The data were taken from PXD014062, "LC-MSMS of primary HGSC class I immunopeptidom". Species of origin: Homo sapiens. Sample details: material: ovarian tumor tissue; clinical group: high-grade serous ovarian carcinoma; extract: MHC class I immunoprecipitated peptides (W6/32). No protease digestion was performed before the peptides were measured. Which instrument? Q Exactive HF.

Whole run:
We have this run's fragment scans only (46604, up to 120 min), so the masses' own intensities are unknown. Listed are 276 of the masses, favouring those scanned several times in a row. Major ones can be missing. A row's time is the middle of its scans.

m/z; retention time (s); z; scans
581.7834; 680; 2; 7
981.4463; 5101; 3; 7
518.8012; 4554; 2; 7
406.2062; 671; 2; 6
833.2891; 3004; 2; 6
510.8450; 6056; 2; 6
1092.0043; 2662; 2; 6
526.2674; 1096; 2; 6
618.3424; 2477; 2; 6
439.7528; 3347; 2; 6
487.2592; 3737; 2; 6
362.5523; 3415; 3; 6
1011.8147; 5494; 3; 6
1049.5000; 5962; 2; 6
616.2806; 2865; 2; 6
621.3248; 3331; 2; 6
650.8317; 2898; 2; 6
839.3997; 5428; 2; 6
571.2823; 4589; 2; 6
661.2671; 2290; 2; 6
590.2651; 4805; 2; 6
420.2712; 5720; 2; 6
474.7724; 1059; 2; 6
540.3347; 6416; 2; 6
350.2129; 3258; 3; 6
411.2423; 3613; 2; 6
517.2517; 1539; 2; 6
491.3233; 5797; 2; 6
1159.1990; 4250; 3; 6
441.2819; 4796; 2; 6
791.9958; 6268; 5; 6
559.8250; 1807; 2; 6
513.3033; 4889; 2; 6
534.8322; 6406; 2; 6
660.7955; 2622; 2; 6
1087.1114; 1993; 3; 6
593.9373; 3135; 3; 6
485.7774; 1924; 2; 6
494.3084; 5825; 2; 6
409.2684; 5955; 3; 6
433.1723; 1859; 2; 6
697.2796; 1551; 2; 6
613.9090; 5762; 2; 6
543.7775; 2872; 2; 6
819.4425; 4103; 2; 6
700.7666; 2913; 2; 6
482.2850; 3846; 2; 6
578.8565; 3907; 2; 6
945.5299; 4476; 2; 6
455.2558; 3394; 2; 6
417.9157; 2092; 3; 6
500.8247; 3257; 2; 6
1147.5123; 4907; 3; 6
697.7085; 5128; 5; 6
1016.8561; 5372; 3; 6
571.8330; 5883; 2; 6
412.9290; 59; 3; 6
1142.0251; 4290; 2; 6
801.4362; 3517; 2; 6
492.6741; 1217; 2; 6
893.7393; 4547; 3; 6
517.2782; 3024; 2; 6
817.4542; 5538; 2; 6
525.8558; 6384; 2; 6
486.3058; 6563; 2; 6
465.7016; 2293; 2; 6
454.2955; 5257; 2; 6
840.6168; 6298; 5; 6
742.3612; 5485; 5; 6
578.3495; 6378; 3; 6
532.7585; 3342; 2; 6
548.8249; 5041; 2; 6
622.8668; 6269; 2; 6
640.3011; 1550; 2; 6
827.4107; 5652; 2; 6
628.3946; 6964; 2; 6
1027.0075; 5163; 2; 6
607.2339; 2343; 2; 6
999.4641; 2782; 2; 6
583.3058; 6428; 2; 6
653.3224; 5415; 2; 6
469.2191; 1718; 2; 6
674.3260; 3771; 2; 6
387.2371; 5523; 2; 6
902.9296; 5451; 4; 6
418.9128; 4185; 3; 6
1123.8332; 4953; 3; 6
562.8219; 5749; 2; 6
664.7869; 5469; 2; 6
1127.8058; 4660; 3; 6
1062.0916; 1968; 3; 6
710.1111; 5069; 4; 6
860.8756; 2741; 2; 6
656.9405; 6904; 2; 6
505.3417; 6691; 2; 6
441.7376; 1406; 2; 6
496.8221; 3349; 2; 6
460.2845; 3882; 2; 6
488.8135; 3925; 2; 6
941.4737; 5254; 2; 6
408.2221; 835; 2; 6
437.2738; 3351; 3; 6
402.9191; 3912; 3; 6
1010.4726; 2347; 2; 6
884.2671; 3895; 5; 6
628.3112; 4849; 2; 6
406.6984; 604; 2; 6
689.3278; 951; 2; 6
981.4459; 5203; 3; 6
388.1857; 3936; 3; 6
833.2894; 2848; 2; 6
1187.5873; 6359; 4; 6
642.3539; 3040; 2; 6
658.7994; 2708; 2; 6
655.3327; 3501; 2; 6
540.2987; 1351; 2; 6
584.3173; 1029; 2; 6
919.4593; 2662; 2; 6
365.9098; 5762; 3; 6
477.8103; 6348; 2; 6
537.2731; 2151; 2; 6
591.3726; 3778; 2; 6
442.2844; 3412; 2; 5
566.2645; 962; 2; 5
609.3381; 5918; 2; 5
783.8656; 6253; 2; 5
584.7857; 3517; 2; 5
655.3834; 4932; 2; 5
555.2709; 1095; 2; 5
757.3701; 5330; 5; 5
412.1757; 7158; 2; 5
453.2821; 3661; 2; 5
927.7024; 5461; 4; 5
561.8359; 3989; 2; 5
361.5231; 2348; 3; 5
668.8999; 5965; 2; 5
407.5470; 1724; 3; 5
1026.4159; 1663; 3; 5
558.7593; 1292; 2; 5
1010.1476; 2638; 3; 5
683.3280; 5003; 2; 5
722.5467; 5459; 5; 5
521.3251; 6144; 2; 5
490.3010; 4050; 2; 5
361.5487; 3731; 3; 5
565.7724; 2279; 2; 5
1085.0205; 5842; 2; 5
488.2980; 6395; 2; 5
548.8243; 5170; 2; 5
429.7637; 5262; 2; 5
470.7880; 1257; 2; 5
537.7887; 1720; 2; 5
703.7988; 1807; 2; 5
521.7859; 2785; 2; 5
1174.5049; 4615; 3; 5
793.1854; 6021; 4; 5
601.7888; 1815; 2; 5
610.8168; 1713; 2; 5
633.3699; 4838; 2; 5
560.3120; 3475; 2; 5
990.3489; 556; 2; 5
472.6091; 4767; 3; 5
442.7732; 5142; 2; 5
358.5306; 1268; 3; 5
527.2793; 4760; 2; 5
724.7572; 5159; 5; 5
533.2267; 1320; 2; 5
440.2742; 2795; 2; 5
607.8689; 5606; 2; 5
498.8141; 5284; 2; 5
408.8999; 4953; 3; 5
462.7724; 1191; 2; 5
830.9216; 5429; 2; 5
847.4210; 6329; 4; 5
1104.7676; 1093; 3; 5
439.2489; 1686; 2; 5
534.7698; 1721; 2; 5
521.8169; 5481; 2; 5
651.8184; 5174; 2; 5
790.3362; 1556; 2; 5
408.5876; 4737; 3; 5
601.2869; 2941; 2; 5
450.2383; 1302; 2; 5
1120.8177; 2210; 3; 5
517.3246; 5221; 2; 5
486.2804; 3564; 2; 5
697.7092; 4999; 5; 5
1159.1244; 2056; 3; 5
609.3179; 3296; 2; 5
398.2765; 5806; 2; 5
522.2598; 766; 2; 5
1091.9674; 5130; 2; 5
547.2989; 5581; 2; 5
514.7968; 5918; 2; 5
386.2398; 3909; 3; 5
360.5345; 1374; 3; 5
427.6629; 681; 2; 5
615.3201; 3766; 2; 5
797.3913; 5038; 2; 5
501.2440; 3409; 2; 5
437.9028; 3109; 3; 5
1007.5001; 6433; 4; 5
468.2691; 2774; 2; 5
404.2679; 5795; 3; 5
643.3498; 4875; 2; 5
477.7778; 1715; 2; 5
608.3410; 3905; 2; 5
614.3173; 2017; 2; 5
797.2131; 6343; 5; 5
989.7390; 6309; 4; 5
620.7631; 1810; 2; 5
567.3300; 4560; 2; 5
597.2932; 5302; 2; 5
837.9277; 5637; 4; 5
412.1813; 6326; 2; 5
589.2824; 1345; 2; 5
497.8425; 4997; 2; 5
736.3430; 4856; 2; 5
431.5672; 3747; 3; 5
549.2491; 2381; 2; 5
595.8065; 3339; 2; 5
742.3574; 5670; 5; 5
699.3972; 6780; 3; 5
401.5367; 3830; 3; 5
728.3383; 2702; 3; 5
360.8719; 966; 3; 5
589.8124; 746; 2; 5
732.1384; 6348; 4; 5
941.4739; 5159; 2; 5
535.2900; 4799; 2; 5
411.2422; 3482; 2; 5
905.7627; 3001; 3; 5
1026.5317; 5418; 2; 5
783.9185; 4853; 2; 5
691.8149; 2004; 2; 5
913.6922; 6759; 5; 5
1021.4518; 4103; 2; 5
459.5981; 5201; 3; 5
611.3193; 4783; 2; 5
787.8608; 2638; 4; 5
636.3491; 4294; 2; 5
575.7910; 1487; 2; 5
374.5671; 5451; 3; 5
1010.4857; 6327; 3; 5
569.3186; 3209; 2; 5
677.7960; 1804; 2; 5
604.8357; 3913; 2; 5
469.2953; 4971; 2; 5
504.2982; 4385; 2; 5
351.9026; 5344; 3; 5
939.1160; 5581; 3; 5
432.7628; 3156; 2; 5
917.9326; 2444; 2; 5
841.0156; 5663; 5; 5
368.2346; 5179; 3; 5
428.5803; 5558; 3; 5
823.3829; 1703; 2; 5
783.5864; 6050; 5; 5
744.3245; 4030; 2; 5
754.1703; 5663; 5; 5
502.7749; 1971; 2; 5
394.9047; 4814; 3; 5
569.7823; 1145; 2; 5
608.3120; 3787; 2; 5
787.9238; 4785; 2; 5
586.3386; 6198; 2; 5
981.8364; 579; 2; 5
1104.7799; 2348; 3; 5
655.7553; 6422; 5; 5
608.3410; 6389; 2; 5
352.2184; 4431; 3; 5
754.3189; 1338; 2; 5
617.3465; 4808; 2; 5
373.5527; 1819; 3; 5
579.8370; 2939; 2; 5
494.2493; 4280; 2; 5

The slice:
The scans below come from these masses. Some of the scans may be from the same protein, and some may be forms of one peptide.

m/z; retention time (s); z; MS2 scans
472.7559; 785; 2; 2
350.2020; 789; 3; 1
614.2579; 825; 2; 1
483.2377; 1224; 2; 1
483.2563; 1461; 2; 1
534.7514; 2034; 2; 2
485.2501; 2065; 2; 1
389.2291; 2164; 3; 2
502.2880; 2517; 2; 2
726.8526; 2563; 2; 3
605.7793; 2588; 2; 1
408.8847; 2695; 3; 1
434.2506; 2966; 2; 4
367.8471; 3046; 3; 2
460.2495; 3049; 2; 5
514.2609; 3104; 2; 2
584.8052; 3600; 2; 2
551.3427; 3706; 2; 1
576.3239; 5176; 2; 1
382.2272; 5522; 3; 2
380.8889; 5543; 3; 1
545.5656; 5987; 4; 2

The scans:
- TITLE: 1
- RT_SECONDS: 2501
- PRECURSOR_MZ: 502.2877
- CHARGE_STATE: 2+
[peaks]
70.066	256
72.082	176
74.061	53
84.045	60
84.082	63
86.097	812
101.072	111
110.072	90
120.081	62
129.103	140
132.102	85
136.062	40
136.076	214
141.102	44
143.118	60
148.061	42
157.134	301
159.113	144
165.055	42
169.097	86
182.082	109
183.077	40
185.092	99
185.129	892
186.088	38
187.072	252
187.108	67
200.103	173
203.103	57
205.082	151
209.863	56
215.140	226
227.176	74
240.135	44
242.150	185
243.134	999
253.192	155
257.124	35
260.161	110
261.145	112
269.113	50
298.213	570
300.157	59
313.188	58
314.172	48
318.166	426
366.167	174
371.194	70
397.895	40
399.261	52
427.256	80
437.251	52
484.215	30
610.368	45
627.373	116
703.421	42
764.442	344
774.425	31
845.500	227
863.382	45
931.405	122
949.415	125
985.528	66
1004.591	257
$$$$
Proposed sequence: APAPGPPRQL - 98%
Source protein: E3 ubiquitin-protein ligase MIB2 (MIB2, Q96AX9)
Annotated peaks: 132.102 = y1 | 260.161 = y2 | 610.368 = y5 | 764.442 = y7 | 169.097 = b2 | 240.135 = b3 | 242.150 = y2-H2O | 243.134 = y2-NH3 | 141.102 = a2 | 70.066 = immonium P | 84.045 = immonium Q-NH3 | 86.097 = immonium L/I | 101.072 = immonium Q

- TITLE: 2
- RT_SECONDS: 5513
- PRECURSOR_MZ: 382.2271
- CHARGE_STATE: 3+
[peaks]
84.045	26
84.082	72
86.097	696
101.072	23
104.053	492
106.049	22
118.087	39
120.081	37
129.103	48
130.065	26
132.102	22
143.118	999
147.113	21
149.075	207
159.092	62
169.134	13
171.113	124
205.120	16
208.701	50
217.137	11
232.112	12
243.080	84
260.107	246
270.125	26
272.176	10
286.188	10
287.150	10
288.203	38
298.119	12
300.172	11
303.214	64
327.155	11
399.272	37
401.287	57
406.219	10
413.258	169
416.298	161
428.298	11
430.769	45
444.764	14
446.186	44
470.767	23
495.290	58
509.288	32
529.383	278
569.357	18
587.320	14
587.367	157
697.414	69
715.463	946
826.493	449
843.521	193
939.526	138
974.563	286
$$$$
Proposed sequence: GLMQWIIRK - 99%
Source protein: Solute carrier family 28 member 3 (SLC28A3, Q9HAS3)
Annotated peaks: 147.113 = y1 | 303.214 = y2 | 416.298 = y3 | 529.383 = y4 | 715.463 = y5 | 843.521 = y6 | 974.563 = y7 | 171.113 = b2 | 129.103 = y1-H2O | 286.188 = y2-NH3 | 399.272 = y3-NH3 | 826.493 = y6-NH3 | 143.118 = a2 | 232.112 = int(MQ-CO) | 260.107 = int(MQ) | 272.176 = int(WI-CO) | 300.172 = int(WI) | 413.258 = int(WII) | 446.186 = int(MQW) | 569.357 = int(WIIR) | 84.045 = immonium Q-NH3 | 84.082 = immonium K-NH3 | 86.097 = immonium L/I | 101.072 = immonium Q | 104.053 = immonium M | 159.092 = immonium W

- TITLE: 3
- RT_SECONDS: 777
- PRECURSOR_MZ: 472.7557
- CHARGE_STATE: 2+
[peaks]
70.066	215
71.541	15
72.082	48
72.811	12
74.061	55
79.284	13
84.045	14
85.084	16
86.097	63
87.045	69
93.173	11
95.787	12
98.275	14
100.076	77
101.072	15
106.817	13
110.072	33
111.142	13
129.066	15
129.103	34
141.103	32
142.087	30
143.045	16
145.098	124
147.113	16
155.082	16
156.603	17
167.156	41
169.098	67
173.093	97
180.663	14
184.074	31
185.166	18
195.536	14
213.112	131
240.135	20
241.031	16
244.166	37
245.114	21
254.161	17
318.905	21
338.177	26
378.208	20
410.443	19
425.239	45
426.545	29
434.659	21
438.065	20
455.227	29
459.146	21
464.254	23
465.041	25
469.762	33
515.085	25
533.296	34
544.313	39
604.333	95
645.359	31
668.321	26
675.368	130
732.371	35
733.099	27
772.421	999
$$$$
Proposed sequence: ATPAATTSPK - 99%
Source protein: Ras-responsive element-binding protein 1 (RREB1, Q92766)
Annotated peaks: 147.113 = y1 | 244.166 = y2 | 533.296 = y5 | 604.333 = y6 | 675.368 = y7 | 772.421 = y8 | 173.093 = b2 | 129.103 = y1-H2O | 155.082 = b2-H2O | 145.098 = a2 | 141.103 = int(PA-CO) | 169.098 = int(PA) | 240.135 = int(PAA) | 70.066 = immonium P | 74.061 = immonium T

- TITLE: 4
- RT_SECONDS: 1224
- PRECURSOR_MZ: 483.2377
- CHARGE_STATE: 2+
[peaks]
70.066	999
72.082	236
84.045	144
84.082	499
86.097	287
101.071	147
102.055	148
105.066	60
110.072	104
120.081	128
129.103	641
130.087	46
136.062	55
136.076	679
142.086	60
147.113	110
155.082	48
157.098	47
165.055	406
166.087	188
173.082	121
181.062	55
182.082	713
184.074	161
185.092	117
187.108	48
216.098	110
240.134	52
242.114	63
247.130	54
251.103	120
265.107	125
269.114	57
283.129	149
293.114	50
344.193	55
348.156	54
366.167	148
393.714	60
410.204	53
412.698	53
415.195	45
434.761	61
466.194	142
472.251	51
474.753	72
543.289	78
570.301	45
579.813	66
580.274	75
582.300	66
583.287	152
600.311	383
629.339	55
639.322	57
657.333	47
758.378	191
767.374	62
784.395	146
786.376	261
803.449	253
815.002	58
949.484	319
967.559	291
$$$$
Proposed sequence: KSQQAGPSY - 99%
Source protein: E3 ubiquitin-protein ligase Arkadia (RNF111, Q6ZNA4)
Annotated peaks: 182.082 = y1 | 269.114 = y2 | 366.167 = y3 | 344.193 = b3 | 472.251 = b4 | 543.289 = b5 | 600.311 = b6 | 784.395 = b8 | 251.103 = y2-H2O | 348.156 = y3-H2O | 582.300 = b6-H2O | 583.287 = b6-NH3 | 767.374 = b8-NH3 | 242.114 = int(GPS) | 415.195 = int(SQQA) | 70.066 = immonium P | 84.045 = immonium Q-NH3 | 84.082 = immonium K-NH3 | 101.071 = immonium Q | 136.076 = immonium Y

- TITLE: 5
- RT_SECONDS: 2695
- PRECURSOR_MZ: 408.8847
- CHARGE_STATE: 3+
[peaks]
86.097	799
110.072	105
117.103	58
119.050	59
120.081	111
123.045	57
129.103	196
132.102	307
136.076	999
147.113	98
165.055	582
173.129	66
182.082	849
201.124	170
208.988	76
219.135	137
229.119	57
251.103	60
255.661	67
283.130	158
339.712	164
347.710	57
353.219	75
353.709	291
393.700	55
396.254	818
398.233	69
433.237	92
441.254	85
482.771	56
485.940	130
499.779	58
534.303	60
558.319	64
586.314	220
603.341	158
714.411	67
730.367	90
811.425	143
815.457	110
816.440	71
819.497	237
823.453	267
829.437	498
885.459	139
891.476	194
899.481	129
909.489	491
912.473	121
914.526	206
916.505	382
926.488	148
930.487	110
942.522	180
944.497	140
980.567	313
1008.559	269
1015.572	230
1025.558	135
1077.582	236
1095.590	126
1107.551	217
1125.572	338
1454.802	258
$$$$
Proposed sequence: VQRAMKDLTY - 99%
Source protein: Polyunsaturated fatty acid 5-lipoxygenase (ALOX5, P09917)
Annotated peaks: 182.082 = y1 | 283.130 = y2 | 1125.572 = y9 | 586.314 = b5 | 714.411 = b6 | 829.437 = b7 | 942.522 = b8 | 219.135 = b4-H2O++ | 811.425 = b7-H2O | 1025.558 = b9-H2O | 558.319 = a5 | 914.526 = a8 | 86.097 = immonium L/I | 136.076 = immonium Y

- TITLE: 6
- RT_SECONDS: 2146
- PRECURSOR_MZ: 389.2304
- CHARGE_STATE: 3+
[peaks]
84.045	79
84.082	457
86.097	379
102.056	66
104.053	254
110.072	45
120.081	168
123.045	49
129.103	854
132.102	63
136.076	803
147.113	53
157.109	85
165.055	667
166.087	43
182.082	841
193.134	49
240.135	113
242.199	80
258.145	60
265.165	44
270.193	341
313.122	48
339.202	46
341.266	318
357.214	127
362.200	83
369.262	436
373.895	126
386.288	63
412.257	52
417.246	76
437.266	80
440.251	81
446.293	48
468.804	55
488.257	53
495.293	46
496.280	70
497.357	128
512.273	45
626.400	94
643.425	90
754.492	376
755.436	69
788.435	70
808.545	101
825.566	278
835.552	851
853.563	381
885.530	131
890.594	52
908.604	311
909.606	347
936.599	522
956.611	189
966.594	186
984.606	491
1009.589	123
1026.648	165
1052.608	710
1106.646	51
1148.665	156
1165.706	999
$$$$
Proposed sequence: RLVKEKVMY - 99%
Source protein: Tubulin-specific chaperone A (TBCA, O75347)
Annotated peaks: 182.082 = y1 | 313.122 = y2 | 270.193 = b2 | 369.262 = b3 | 497.357 = b4 | 626.400 = b5 | 754.492 = b6 | 853.563 = b7 | 984.606 = b8 | 835.552 = b7-H2O | 966.594 = b8-H2O | 242.199 = a2 | 341.266 = a3 | 825.566 = a7 | 956.611 = a8 | 240.135 = int(KE-H2O) | 258.145 = int(KE) | 339.202 = int(VKE-H2O) | 357.214 = int(VKE) | 488.257 = int(EKVM) | 84.045 = immonium E-H2O | 84.082 = immonium K-NH3 | 86.097 = immonium L/I | 102.056 = immonium E | 104.053 = immonium M | 136.076 = immonium Y

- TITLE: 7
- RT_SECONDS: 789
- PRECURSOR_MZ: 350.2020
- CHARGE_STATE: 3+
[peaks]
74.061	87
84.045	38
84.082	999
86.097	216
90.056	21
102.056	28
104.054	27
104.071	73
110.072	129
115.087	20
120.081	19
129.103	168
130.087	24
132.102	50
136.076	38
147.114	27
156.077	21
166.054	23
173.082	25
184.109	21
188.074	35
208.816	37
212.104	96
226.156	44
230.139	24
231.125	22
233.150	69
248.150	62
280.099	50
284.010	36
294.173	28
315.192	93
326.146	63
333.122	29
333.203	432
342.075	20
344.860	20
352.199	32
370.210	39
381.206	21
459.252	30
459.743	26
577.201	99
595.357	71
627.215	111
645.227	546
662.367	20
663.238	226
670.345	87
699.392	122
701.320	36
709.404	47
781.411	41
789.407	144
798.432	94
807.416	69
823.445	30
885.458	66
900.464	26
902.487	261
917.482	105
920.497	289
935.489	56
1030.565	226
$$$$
Proposed sequence: KPNNPKHTL - 99%
Source protein: DNA polymerase kappa (POLK, Q9UBT6)
Annotated peaks: 132.102 = y1 | 233.150 = y2 | 370.210 = y3 | 595.357 = y5 | 709.404 = y6 | 823.445 = y7 | 920.497 = y8 | 226.156 = b2 | 459.252 = b8++ | 352.199 = y3-H2O | 902.487 = y8-H2O | 662.367 = b6-NH3 | 798.432 = b7-H2O | 900.464 = b8-NH3 | 326.146 = int(PNN) | 74.061 = immonium T | 84.082 = immonium K-NH3 | 86.097 = immonium L/I | 110.072 = immonium H

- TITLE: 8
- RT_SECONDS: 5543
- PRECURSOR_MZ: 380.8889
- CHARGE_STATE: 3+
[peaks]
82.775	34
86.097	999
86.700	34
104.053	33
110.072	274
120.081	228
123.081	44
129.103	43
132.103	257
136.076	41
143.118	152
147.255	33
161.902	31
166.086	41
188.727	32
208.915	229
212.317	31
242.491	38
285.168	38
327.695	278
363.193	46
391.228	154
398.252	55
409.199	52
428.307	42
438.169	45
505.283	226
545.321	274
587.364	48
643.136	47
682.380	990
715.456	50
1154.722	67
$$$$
Proposed sequence: RQIFHVLDL - 99%
Source protein: T-complex protein 11-like protein 2 (TCP11L2, Q8N4U5)
Annotated peaks: 132.103 = y1 | 285.168 = b2 | 398.252 = b3 | 545.321 = b4 | 682.380 = b5 | 391.228 = b6++ | 505.283 = b8++ | 86.097 = immonium L/I | 110.072 = immonium H | 120.081 = immonium F

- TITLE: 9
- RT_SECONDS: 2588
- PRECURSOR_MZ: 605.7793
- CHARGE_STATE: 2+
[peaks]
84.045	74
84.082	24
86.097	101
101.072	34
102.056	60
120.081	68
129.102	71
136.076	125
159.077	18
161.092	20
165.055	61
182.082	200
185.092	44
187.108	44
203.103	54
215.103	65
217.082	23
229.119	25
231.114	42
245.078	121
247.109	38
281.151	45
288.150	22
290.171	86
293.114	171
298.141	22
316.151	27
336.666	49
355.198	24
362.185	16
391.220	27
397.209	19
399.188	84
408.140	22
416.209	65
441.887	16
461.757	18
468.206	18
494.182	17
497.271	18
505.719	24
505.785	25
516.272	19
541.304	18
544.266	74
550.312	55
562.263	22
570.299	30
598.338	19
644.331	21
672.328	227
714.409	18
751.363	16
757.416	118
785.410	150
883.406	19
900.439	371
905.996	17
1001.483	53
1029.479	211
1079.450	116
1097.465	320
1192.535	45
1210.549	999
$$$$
Proposed sequence: RMQQQLDEY - 99%
Source protein: Prelamin-A/C (LMNA, P02545)
Annotated peaks: 182.082 = y1 | 288.150 = b2 | 416.209 = b3 | 544.266 = b4 | 672.328 = b5 | 336.666 = b5++ | 785.410 = b6 | 900.439 = b7 | 1029.479 = b8 | 293.114 = y2-H2O | 408.140 = y3-H2O | 883.406 = b7-NH3 | 516.272 = a4 | 644.331 = a5 | 757.416 = a6 | 1001.483 = a8 | 1210.549 = parent | 84.045 = immonium E-H2O | 86.097 = immonium L/I | 101.072 = immonium Q | 102.056 = immonium E | 136.076 = immonium Y

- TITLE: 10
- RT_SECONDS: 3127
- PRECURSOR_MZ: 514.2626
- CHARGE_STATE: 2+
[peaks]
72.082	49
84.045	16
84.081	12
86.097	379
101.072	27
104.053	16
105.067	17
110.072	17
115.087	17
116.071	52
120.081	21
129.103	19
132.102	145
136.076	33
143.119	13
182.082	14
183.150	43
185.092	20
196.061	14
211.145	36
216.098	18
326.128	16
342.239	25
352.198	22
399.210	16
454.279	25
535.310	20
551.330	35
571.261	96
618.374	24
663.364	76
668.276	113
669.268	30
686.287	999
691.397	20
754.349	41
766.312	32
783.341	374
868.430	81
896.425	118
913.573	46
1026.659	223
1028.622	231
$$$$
Proposed sequence: RQNGDDPLL - 99%
Source protein: Prelamin-A/C (LMNA, P02545)
Annotated peaks: 132.102 = y1 | 342.239 = y3 | 399.210 = b3 | 571.261 = b5 | 686.287 = b6 | 783.341 = b7 | 896.425 = b8 | 668.276 = b6-H2O | 766.312 = b7-NH3 | 868.430 = a8 | 183.150 = int(PL-CO) | 211.145 = int(PL) | 84.045 = immonium Q-NH3 | 86.097 = immonium L/I | 101.072 = immonium Q

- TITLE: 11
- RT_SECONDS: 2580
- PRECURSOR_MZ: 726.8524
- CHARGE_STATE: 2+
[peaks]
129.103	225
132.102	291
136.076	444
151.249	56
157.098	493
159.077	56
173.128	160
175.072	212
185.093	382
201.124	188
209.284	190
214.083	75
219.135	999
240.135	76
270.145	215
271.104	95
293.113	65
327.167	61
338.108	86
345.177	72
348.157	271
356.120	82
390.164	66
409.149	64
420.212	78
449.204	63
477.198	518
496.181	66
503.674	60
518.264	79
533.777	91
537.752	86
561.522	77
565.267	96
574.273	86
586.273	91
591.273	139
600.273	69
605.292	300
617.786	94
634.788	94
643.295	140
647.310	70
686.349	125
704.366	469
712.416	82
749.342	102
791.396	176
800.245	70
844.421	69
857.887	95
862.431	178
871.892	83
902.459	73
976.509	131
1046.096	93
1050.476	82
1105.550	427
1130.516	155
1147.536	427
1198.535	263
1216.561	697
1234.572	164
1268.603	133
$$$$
Proposed sequence: SPYEKVSAGNGGSSL - 99%
Source protein: Mucin-1 (MUC1, P15941)
Annotated peaks: 132.102 = y1 | 219.135 = y2 | 420.212 = y5 | 591.273 = y7 | 749.342 = y9 | 976.509 = y11 | 1105.550 = y12 | 1268.603 = y13 | 185.093 = b2 | 348.157 = b3 | 477.198 = b4 | 605.292 = b5 | 704.366 = b6 | 791.396 = b7 | 862.431 = b8 | 1147.536 = b12 | 574.273 = b12++ | 1234.572 = b13 | 617.786 = b13++ | 201.124 = y2-H2O | 345.177 = y4-H2O | 686.349 = b6-H2O | 844.421 = b8-H2O | 1130.516 = b12-NH3 | 565.267 = b12-H2O++ | 1216.561 = b13-H2O | 157.098 = a2 | 449.204 = a4 | 159.077 = int(SA) | 175.072 = int(SS) | 293.113 = int(YE) | 390.164 = int(PYE) | 518.264 = int(PYEK) | 136.076 = immonium Y

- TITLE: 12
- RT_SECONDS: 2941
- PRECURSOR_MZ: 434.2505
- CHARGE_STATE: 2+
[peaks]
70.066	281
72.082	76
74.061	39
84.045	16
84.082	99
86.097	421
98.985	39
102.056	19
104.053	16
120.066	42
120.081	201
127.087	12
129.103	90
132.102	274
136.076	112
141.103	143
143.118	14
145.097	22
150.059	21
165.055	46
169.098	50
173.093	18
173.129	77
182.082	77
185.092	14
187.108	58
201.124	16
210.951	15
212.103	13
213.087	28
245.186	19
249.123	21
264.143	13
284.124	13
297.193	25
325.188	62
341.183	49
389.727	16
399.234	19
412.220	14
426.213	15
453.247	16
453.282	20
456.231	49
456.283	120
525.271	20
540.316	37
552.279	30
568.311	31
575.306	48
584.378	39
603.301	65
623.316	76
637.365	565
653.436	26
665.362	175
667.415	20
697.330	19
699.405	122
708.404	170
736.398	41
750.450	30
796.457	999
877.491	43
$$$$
Proposed sequence: APDKPGGIL - 99%
Source protein: Serum paraoxonase/arylesterase 2 (PON2, Q15165)
Annotated peaks: 132.102 = y1 | 245.186 = y2 | 456.283 = y5 | 584.378 = y6 | 699.405 = y7 | 796.457 = y8 | 169.098 = b2 | 284.124 = b3 | 412.220 = b4 | 623.316 = b7 | 736.398 = b8 | 389.727 = y8-H2O++ | 141.103 = a2 | 708.404 = a8 | 185.092 = int(PD-CO) | 212.103 = int(PGG) | 213.087 = int(PD) | 325.188 = int(PGGI) | 341.183 = int(PDK) | 552.279 = int(PDKPGG) | 70.066 = immonium P | 84.082 = immonium K-NH3 | 86.097 = immonium L/I

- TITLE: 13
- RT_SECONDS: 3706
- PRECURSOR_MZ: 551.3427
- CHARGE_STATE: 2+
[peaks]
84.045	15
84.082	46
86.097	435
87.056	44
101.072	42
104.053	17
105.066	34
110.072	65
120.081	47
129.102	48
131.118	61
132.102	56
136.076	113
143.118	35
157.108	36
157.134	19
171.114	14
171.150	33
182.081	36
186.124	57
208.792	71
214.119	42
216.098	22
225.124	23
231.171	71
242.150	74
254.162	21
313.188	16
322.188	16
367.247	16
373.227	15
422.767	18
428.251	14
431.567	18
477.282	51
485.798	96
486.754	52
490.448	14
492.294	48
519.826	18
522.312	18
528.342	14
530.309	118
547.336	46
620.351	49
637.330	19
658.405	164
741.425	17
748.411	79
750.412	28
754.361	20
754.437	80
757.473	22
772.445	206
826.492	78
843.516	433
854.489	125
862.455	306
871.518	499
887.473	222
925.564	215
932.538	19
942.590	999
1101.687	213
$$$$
Proposed sequence: RPLYKNVVL - 99%
Source protein: Actin-related protein 3B (ACTR3B, Q9P1U1)
Annotated peaks: 132.102 = y1 | 231.171 = y2 | 254.162 = b2 | 367.247 = b3 | 530.309 = b4 | 658.405 = b5 | 772.445 = b6 | 871.518 = b7 | 485.798 = b8++ | 754.437 = b6-H2O | 854.489 = b7-NH3 | 477.282 = b8-NH3++ | 1101.687 = parent | 313.188 = int(NVV) | 84.082 = immonium K-NH3 | 86.097 = immonium L/I | 87.056 = immonium N | 136.076 = immonium Y
Likely also present: IQNGAQGIRF [z=2] - 242.150 = b2 | 322.188 = y2 | 492.294 = y4 | 620.351 = y5 | 748.411 = y7 | 862.455 = y8

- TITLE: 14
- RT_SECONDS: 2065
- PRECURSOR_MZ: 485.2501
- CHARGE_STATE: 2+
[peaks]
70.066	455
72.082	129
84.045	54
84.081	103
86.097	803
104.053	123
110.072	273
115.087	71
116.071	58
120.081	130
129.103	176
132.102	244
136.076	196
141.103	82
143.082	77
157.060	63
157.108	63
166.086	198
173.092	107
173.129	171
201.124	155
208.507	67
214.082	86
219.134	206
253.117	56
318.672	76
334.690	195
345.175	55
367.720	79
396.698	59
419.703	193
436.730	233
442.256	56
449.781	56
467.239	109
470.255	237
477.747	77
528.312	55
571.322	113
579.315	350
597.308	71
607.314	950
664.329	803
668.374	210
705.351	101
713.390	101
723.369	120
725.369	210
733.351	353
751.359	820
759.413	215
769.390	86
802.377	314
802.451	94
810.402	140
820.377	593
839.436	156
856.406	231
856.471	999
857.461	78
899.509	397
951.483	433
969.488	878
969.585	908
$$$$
Proposed sequence: RPCLHGSSL - 99%
Source protein: E3 ubiquitin-protein ligase Arkadia (RNF111, Q6ZNA4)
Annotated peaks: 132.102 = y1 | 219.134 = y2 | 470.255 = b4 | 607.314 = b5 | 664.329 = b6 | 419.703 = b8++ | 201.124 = y2-H2O | 345.175 = y4-H2O | 733.351 = b7-H2O | 579.315 = a5 | 969.488 = parent | 70.066 = immonium P | 86.097 = immonium L/I | 110.072 = immonium H

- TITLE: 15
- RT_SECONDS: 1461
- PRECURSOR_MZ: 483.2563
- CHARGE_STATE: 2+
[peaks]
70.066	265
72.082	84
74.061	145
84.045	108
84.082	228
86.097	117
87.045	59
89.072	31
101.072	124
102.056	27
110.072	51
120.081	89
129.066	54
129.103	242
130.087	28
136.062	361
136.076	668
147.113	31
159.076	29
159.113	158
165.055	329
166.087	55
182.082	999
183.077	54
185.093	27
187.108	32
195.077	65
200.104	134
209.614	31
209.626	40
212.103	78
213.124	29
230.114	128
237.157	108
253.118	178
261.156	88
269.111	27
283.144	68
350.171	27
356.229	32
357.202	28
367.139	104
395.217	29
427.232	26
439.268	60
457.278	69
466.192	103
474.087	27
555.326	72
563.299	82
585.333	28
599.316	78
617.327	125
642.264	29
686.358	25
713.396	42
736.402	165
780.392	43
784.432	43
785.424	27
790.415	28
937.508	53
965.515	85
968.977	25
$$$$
Proposed sequence: TQKVQAGAY - 99%
Source protein: Neuroguidin (NGDN, Q8NEJ9)
Annotated peaks: 182.082 = y1 | 253.118 = y2 | 736.402 = y7 | 230.114 = b2 | 457.278 = b4 | 585.333 = b5 | 713.396 = b7 | 357.202 = b7++ | 784.432 = b8 | 212.103 = b2-H2O | 439.268 = b4-H2O | 74.061 = a1 | 200.104 = int(AGA) | 356.229 = int(QKV) | 72.082 = immonium V | 84.045 = immonium Q-NH3 | 84.082 = immonium K-NH3 | 101.072 = immonium Q | 136.076 = immonium Y

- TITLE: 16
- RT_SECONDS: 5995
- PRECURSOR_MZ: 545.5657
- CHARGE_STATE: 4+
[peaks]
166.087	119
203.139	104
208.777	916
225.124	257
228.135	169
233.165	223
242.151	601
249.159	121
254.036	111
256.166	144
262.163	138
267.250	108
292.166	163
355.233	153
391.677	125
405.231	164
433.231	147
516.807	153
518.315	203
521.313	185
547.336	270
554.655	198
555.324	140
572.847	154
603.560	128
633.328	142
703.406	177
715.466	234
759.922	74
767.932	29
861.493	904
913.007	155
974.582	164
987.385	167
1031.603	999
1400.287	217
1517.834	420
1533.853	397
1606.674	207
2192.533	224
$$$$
Proposed sequence: LQIYKQGGFLGLSNIKFRP - 99%
Source protein: Mucin-1 (MUC1, P15941)
Annotated peaks: 547.336 = y4 | 861.493 = y7 | 974.582 = y8 | 1031.603 = y9 | 572.847 = y10++ | 1533.853 = y14 | 554.655 = y15+++ | 913.007 = y16++ | 242.151 = b2 | 355.233 = b3 | 225.124 = b2-NH3 | 228.135 = int(NI) | 292.166 = int(YK)

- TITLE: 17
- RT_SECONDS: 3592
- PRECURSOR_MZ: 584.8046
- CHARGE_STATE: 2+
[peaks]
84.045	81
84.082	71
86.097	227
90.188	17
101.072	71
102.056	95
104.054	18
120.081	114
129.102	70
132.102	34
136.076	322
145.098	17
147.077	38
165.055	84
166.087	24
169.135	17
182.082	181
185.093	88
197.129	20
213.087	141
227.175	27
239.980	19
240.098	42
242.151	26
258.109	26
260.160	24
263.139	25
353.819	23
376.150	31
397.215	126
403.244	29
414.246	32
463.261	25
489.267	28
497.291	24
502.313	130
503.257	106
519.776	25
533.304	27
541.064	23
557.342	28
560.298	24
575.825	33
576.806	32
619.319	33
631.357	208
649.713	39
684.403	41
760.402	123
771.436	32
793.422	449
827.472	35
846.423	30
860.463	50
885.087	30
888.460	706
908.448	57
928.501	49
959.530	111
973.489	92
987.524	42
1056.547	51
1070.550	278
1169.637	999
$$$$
Proposed sequence: RVFVEEQVY - 99%
Source protein: Retinaldehyde dehydrogenase 3 (ALDH1A3, P47895)
Annotated peaks: 182.082 = y1 | 403.244 = b3 | 502.313 = b4 | 631.357 = b5 | 760.402 = b6 | 888.460 = b7 | 987.524 = b8 | 263.139 = y2-H2O | 860.463 = a7 | 959.530 = a8 | 84.045 = immonium E-H2O | 101.072 = immonium Q | 102.056 = immonium E | 120.081 = immonium F | 136.076 = immonium Y

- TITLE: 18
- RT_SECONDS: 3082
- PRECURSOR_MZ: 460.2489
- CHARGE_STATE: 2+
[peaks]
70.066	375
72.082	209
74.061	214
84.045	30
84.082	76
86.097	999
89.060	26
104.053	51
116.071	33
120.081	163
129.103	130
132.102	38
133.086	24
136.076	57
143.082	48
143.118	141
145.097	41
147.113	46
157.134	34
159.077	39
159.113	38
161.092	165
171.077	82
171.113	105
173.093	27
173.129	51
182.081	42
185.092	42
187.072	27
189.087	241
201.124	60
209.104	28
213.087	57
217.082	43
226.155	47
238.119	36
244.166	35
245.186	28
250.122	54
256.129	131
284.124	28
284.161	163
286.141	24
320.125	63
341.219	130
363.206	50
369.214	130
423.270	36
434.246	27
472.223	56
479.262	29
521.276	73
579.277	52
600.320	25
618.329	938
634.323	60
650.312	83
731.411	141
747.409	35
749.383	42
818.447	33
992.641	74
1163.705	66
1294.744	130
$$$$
Proposed sequence: TSLPSAICK - 99%
Source protein: Protein flightless-1 homolog (FLII, Q13045)
Annotated peaks: 147.113 = y1 | 250.122 = y2 | 363.206 = y3 | 434.246 = y4 | 521.276 = y5 | 618.329 = y6 | 731.411 = y7 | 818.447 = y8 | 189.087 = b2 | 129.103 = y1-H2O | 600.320 = y6-H2O | 171.077 = b2-H2O | 284.161 = b3-H2O | 74.061 = a1 | 161.092 = a2 | 159.077 = int(SA) | 173.129 = int(SL-CO) | 185.092 = int(PS) | 201.124 = int(SL) | 238.119 = int(PSA-H2O) | 256.129 = int(PSA) | 369.214 = int(LPSA) | 472.223 = int(PSAIC) | 70.066 = immonium P | 84.082 = immonium K-NH3 | 86.097 = immonium L/I

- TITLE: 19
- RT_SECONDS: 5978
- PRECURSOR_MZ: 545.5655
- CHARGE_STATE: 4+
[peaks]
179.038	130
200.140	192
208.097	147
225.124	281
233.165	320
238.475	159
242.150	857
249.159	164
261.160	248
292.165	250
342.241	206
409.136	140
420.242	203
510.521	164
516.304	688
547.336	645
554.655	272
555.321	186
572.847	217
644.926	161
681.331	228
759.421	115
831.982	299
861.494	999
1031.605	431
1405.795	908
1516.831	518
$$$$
The same precursor as scan 16 and at about the same time. Recurring here: scan 16's b2, y4, y7, y9, y10++ and y15+++.
Proposed sequence: LQIYKQGGFLGLSNIKFRP - 90%
Source protein: Mucin-1 (MUC1, P15941)
Annotated peaks: 547.336 = y4 | 861.494 = y7 | 1031.605 = y9 | 516.304 = y9++ | 572.847 = y10++ | 554.655 = y15+++ | 242.150 = b2 | 1405.795 = b13 | 1516.831 = y14-NH3 | 225.124 = b2-NH3 | 233.165 = int(FL-CO) | 261.160 = int(FL) | 292.165 = int(YK)

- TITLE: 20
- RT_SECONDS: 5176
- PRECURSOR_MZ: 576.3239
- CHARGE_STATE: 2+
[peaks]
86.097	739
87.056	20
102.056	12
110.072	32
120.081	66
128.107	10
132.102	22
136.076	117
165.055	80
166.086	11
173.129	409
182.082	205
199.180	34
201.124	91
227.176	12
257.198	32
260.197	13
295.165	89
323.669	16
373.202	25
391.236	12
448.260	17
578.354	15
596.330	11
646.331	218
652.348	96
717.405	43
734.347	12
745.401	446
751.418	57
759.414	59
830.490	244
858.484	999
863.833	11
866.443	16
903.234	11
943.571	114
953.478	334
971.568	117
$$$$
Proposed sequence: not identified
A peptide near this m/z would explain some peaks: SISDVGFGMLK [z=2] - 201.124 = b2 | 260.197 = y2 | 391.236 = y3 | 448.260 = y4 | 652.348 = y6 | 751.418 = y7 | 866.443 = y8 | 953.478 = y9

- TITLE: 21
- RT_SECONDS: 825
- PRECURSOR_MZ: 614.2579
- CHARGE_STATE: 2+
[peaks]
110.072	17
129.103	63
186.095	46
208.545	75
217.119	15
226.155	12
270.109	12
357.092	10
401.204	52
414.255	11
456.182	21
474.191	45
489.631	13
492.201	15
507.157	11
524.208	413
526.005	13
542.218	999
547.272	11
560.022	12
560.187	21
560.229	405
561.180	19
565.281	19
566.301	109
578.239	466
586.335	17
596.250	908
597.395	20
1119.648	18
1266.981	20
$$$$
Proposed sequence: unknown

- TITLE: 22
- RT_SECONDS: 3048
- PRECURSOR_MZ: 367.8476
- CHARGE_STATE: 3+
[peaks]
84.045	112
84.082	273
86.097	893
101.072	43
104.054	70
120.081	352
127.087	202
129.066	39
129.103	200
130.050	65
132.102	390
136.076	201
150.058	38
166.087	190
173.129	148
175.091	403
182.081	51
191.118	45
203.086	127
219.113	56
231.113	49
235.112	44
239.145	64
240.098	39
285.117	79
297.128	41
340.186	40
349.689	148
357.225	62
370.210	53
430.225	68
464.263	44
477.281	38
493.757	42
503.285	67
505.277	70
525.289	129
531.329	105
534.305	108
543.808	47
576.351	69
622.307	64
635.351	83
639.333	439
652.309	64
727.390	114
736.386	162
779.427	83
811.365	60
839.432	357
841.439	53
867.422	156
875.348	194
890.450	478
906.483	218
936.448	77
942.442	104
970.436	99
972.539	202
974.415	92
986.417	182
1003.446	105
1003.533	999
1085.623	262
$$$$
Proposed sequence: RPRDNPMCL - 99%
Source protein: Meiosis 1 arrest protein (M1AP, Q8TC57)
Annotated peaks: 132.102 = y1 | 235.112 = y2 | 525.289 = b4 | 639.333 = b5 | 736.386 = b6 | 867.422 = b7 | 970.436 = b8 | 622.307 = b5-NH3 | 839.432 = a7 | 942.442 = a8 | 86.097 = immonium L/I | 104.054 = immonium M

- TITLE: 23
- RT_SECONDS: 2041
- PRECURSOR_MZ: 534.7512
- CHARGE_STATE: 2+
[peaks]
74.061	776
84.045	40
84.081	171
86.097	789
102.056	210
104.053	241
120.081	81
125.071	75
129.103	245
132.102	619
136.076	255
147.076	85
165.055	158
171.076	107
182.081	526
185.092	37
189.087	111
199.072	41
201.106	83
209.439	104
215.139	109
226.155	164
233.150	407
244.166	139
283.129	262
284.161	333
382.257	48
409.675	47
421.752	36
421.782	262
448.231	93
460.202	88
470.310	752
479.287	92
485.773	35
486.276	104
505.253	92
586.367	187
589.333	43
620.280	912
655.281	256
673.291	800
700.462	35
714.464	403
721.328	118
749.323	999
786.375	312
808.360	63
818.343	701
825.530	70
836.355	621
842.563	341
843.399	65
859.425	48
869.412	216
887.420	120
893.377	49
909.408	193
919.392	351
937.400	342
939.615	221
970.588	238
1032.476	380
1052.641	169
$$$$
Proposed sequence: RQYGDESTL - 99%
Source protein: Phosphatidylinositol 4-kinase alpha (PI4KA, P42356) (or a close relative)
Annotated peaks: 132.102 = y1 | 233.150 = y2 | 448.231 = b3 | 505.253 = b4 | 620.280 = b5 | 749.323 = b6 | 836.355 = b7 | 937.400 = b8 | 215.139 = y2-H2O | 818.343 = b7-H2O | 409.675 = b7-H2O++ | 919.392 = b8-H2O | 460.202 = b8-H2O++ | 721.328 = a6 | 808.360 = a7 | 909.408 = a8 | 74.061 = immonium T | 84.045 = immonium E-H2O | 86.097 = immonium L/I | 102.056 = immonium E | 136.076 = immonium Y

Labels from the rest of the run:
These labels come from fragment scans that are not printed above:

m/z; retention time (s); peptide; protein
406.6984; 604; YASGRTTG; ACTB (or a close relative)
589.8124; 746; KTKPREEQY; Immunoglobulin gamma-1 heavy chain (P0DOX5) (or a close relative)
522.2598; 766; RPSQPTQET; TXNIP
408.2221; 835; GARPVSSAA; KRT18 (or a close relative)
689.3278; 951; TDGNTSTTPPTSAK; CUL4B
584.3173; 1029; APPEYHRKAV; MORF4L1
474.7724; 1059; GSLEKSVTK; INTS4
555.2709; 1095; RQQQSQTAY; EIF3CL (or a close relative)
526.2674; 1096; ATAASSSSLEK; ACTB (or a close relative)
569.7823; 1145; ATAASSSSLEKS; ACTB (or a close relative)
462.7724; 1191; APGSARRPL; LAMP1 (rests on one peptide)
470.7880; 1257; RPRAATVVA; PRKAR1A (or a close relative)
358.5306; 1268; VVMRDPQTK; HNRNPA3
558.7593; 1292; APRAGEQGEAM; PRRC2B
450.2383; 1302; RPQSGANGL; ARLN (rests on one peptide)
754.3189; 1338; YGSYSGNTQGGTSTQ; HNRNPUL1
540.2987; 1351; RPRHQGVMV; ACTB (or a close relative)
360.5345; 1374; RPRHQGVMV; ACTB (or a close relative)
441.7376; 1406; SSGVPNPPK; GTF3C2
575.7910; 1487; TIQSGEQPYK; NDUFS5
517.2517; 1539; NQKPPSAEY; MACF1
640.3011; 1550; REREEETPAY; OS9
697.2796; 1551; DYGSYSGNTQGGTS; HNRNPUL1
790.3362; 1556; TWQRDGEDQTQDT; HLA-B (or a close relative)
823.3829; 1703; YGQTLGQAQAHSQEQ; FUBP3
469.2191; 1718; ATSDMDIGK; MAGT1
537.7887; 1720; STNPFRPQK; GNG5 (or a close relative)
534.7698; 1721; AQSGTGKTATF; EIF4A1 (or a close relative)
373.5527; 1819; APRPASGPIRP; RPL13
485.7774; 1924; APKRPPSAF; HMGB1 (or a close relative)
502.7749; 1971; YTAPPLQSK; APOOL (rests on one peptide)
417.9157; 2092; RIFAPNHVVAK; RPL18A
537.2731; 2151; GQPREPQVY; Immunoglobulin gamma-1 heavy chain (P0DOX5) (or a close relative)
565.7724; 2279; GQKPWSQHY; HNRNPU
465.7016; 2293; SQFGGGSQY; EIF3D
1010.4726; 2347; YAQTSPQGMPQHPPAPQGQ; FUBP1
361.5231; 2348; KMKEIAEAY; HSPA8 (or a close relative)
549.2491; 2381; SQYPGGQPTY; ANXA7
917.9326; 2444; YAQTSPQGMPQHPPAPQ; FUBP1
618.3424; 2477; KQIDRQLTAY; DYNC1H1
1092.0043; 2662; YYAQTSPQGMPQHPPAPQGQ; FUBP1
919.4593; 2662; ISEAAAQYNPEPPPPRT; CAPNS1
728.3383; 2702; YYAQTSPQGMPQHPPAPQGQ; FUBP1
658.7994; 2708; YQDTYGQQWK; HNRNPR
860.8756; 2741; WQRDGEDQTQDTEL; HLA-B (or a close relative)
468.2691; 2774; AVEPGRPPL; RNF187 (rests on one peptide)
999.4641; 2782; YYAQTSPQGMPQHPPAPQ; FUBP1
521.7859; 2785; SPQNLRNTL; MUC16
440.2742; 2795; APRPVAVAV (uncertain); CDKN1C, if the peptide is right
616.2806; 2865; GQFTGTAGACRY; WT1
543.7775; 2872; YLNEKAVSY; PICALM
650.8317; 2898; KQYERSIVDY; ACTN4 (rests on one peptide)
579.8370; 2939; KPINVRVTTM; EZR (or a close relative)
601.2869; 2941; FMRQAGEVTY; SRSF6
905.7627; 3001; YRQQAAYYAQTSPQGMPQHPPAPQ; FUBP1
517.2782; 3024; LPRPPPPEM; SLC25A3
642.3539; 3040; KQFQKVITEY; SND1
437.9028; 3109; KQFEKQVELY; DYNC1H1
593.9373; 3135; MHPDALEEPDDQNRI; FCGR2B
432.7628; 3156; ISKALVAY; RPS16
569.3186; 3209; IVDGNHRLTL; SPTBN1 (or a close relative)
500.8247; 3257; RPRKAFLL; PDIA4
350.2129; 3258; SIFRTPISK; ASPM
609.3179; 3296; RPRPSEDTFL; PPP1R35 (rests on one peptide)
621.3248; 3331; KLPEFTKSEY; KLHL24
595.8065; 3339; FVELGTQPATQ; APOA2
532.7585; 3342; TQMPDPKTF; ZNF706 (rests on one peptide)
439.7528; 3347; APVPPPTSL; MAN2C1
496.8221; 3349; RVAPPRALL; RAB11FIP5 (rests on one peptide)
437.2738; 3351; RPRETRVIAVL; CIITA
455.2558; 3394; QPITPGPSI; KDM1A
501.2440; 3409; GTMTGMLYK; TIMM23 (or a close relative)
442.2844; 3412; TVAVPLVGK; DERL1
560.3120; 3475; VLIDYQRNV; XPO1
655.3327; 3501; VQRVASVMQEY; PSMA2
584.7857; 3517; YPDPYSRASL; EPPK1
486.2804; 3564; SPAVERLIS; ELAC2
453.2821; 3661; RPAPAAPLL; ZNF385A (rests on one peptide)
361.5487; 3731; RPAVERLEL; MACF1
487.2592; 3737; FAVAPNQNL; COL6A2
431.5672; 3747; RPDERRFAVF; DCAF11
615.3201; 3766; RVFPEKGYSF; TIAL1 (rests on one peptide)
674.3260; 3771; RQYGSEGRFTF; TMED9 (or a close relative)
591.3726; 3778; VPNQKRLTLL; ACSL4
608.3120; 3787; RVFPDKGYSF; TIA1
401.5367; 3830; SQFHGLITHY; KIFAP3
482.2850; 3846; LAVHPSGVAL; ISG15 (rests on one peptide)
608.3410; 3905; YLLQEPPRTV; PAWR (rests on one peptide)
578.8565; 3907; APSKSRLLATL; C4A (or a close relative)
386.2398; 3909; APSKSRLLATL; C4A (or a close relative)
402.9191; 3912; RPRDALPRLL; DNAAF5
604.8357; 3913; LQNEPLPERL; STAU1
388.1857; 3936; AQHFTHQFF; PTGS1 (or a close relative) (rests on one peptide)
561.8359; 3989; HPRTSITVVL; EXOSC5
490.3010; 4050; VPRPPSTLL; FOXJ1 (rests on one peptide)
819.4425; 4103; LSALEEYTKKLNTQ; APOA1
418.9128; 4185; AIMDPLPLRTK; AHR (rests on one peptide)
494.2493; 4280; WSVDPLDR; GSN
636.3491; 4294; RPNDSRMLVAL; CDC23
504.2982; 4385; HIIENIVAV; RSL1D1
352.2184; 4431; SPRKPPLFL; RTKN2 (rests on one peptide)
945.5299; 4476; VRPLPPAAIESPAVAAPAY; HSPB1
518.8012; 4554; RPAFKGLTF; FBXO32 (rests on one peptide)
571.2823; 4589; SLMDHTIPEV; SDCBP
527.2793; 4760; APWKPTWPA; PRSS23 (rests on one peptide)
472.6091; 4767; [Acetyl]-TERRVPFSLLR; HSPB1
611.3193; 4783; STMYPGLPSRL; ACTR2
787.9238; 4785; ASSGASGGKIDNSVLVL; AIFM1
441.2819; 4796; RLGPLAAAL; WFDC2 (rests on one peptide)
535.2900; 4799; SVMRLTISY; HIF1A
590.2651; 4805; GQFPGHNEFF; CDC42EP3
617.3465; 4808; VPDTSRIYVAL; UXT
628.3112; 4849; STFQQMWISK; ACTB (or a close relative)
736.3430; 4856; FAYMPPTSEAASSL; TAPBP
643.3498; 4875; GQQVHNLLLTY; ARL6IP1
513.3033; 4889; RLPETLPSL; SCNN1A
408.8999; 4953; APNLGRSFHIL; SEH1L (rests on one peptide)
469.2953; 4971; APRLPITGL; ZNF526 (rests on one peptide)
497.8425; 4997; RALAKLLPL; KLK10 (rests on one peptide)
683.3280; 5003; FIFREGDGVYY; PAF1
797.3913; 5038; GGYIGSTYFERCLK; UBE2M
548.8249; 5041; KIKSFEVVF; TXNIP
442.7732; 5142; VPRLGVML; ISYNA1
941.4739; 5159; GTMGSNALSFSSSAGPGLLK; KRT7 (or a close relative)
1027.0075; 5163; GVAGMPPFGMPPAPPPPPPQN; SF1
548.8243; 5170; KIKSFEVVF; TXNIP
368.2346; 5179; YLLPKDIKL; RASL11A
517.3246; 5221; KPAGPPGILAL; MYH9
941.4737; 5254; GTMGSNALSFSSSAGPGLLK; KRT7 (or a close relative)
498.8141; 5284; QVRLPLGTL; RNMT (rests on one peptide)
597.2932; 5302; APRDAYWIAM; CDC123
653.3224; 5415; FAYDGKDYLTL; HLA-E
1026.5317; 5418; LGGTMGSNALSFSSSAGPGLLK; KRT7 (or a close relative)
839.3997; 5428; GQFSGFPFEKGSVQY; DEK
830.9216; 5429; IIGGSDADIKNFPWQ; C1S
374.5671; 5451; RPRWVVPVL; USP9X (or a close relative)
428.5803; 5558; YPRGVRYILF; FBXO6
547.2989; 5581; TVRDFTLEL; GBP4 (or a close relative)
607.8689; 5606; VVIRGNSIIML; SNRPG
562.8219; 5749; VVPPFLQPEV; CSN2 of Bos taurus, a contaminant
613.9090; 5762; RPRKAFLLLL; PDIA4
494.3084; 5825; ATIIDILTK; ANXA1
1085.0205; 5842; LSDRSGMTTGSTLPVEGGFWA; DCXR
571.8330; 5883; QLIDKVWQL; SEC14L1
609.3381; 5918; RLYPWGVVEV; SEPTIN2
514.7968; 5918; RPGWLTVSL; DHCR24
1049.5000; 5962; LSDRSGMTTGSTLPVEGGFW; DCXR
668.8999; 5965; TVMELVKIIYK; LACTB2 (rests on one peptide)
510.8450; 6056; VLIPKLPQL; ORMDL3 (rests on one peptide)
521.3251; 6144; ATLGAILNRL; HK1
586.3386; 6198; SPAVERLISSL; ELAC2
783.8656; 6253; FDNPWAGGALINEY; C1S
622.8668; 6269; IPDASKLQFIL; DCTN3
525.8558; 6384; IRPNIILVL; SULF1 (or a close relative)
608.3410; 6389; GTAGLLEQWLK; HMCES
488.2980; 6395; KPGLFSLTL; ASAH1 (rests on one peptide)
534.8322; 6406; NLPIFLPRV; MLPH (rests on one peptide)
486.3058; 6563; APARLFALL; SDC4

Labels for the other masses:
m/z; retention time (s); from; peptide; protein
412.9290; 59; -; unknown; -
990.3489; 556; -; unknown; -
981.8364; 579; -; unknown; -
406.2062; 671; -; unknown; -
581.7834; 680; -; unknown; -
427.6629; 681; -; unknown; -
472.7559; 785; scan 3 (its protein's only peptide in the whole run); ATPAATTSPK; RREB1 (rests on one peptide)
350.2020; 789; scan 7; KPNNPKHTL; POLK
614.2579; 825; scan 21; unknown; -
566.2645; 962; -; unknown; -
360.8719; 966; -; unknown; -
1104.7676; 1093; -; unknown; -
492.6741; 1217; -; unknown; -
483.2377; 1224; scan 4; KSQQAGPSY; RNF111
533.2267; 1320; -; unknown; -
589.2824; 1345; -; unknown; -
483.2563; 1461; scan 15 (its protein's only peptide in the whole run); TQKVQAGAY; NGDN (rests on one peptide)
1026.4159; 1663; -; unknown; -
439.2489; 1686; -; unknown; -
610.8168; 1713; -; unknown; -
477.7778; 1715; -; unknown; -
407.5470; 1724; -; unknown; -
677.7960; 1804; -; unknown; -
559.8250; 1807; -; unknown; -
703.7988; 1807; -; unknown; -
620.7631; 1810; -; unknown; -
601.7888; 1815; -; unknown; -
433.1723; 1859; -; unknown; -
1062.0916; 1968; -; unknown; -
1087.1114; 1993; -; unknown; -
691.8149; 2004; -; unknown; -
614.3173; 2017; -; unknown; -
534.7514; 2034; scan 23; RQYGDESTL; PI4KA (or a close relative)
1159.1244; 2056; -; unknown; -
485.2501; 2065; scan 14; RPCLHGSSL; RNF111
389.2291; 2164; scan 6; RLVKEKVMY; TBCA
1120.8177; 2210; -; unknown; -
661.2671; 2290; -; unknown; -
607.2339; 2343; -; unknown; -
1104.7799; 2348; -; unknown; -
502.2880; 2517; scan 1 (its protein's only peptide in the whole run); APAPGPPRQL; MIB2 (rests on one peptide)
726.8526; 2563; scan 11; SPYEKVSAGNGGSSL; MUC1
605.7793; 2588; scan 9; RMQQQLDEY; LMNA
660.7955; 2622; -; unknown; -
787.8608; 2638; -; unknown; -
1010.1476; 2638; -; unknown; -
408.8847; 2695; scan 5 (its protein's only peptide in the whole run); VQRAMKDLTY; ALOX5 (rests on one peptide)
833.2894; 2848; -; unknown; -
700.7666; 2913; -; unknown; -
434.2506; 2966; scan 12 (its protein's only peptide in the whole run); APDKPGGIL; PON2 (rests on one peptide)
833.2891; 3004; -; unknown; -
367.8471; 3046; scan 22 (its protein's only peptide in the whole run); RPRDNPMCL; M1AP (rests on one peptide)
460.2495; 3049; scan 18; TSLPSAICK; FLII
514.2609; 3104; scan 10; RQNGDDPLL; LMNA
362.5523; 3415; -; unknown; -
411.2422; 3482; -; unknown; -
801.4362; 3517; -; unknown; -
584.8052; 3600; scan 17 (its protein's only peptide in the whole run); RVFVEEQVY; ALDH1A3 (rests on one peptide)
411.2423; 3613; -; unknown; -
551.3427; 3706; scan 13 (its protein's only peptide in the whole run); RPLYKNVVL; ACTR3B (rests on one peptide)
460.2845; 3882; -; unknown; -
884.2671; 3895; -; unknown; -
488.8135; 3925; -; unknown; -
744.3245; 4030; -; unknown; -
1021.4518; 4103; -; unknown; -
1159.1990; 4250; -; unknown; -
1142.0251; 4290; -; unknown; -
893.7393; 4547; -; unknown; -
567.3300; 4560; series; likely an ethoxylated polymer, one of a series with steps of C2H4O; -
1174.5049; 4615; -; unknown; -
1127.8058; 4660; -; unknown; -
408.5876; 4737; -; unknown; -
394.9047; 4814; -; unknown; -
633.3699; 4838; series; likely an ethoxylated polymer, one of a series with steps of C2H4O; -
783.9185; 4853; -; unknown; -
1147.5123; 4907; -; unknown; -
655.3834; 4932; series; likely an ethoxylated polymer, one of a series with steps of C2H4O; -
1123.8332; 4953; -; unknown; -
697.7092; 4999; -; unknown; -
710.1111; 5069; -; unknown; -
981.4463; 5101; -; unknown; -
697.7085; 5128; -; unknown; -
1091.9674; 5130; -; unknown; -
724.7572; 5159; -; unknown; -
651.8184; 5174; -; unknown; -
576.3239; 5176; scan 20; unknown; -
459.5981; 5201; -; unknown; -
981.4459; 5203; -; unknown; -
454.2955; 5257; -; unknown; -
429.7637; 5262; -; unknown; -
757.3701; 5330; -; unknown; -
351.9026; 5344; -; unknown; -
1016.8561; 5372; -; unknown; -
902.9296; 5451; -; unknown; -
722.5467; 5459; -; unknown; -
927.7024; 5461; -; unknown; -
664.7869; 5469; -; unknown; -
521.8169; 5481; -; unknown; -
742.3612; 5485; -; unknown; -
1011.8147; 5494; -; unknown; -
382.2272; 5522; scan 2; GLMQWIIRK; SLC28A3
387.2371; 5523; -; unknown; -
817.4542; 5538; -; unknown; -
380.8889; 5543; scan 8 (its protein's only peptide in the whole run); RQIFHVLDL; TCP11L2 (rests on one peptide)
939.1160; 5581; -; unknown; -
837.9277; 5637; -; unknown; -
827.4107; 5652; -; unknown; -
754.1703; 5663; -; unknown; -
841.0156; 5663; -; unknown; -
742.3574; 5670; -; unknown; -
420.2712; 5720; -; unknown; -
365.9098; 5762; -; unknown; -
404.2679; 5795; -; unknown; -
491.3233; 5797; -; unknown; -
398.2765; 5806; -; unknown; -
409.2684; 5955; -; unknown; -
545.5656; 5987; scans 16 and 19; LQIYKQGGFLGLSNIKFRP; MUC1
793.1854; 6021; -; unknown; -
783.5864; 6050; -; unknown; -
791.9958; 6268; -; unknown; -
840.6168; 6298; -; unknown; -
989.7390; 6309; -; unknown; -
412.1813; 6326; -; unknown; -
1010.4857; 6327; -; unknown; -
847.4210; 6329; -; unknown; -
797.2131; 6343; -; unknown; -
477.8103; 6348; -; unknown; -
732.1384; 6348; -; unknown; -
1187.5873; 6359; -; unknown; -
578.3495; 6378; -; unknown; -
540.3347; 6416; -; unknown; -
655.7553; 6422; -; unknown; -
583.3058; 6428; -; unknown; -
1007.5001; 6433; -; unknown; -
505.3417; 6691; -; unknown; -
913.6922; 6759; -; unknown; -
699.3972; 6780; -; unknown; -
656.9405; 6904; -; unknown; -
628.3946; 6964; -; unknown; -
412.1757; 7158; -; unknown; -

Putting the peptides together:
- Scans 4 and 14: 2 peptides of E3 ubiquitin-protein ligase Arkadia (RNF111, Q6ZNA4). These scans cover residues 96-104 and 199-207 of its 994 residues.
- Scans 9 and 10: 2 peptides of Prelamin-A/C (LMNA, P02545). These scans cover residues 351-359 and 471-479 of its 664 residues.
- Scans 11, 16 and 19: 2 peptides of Mucin-1 (MUC1, P15941). These scans cover residues 1078-1096 and 1227-1241 of its 1255 residues.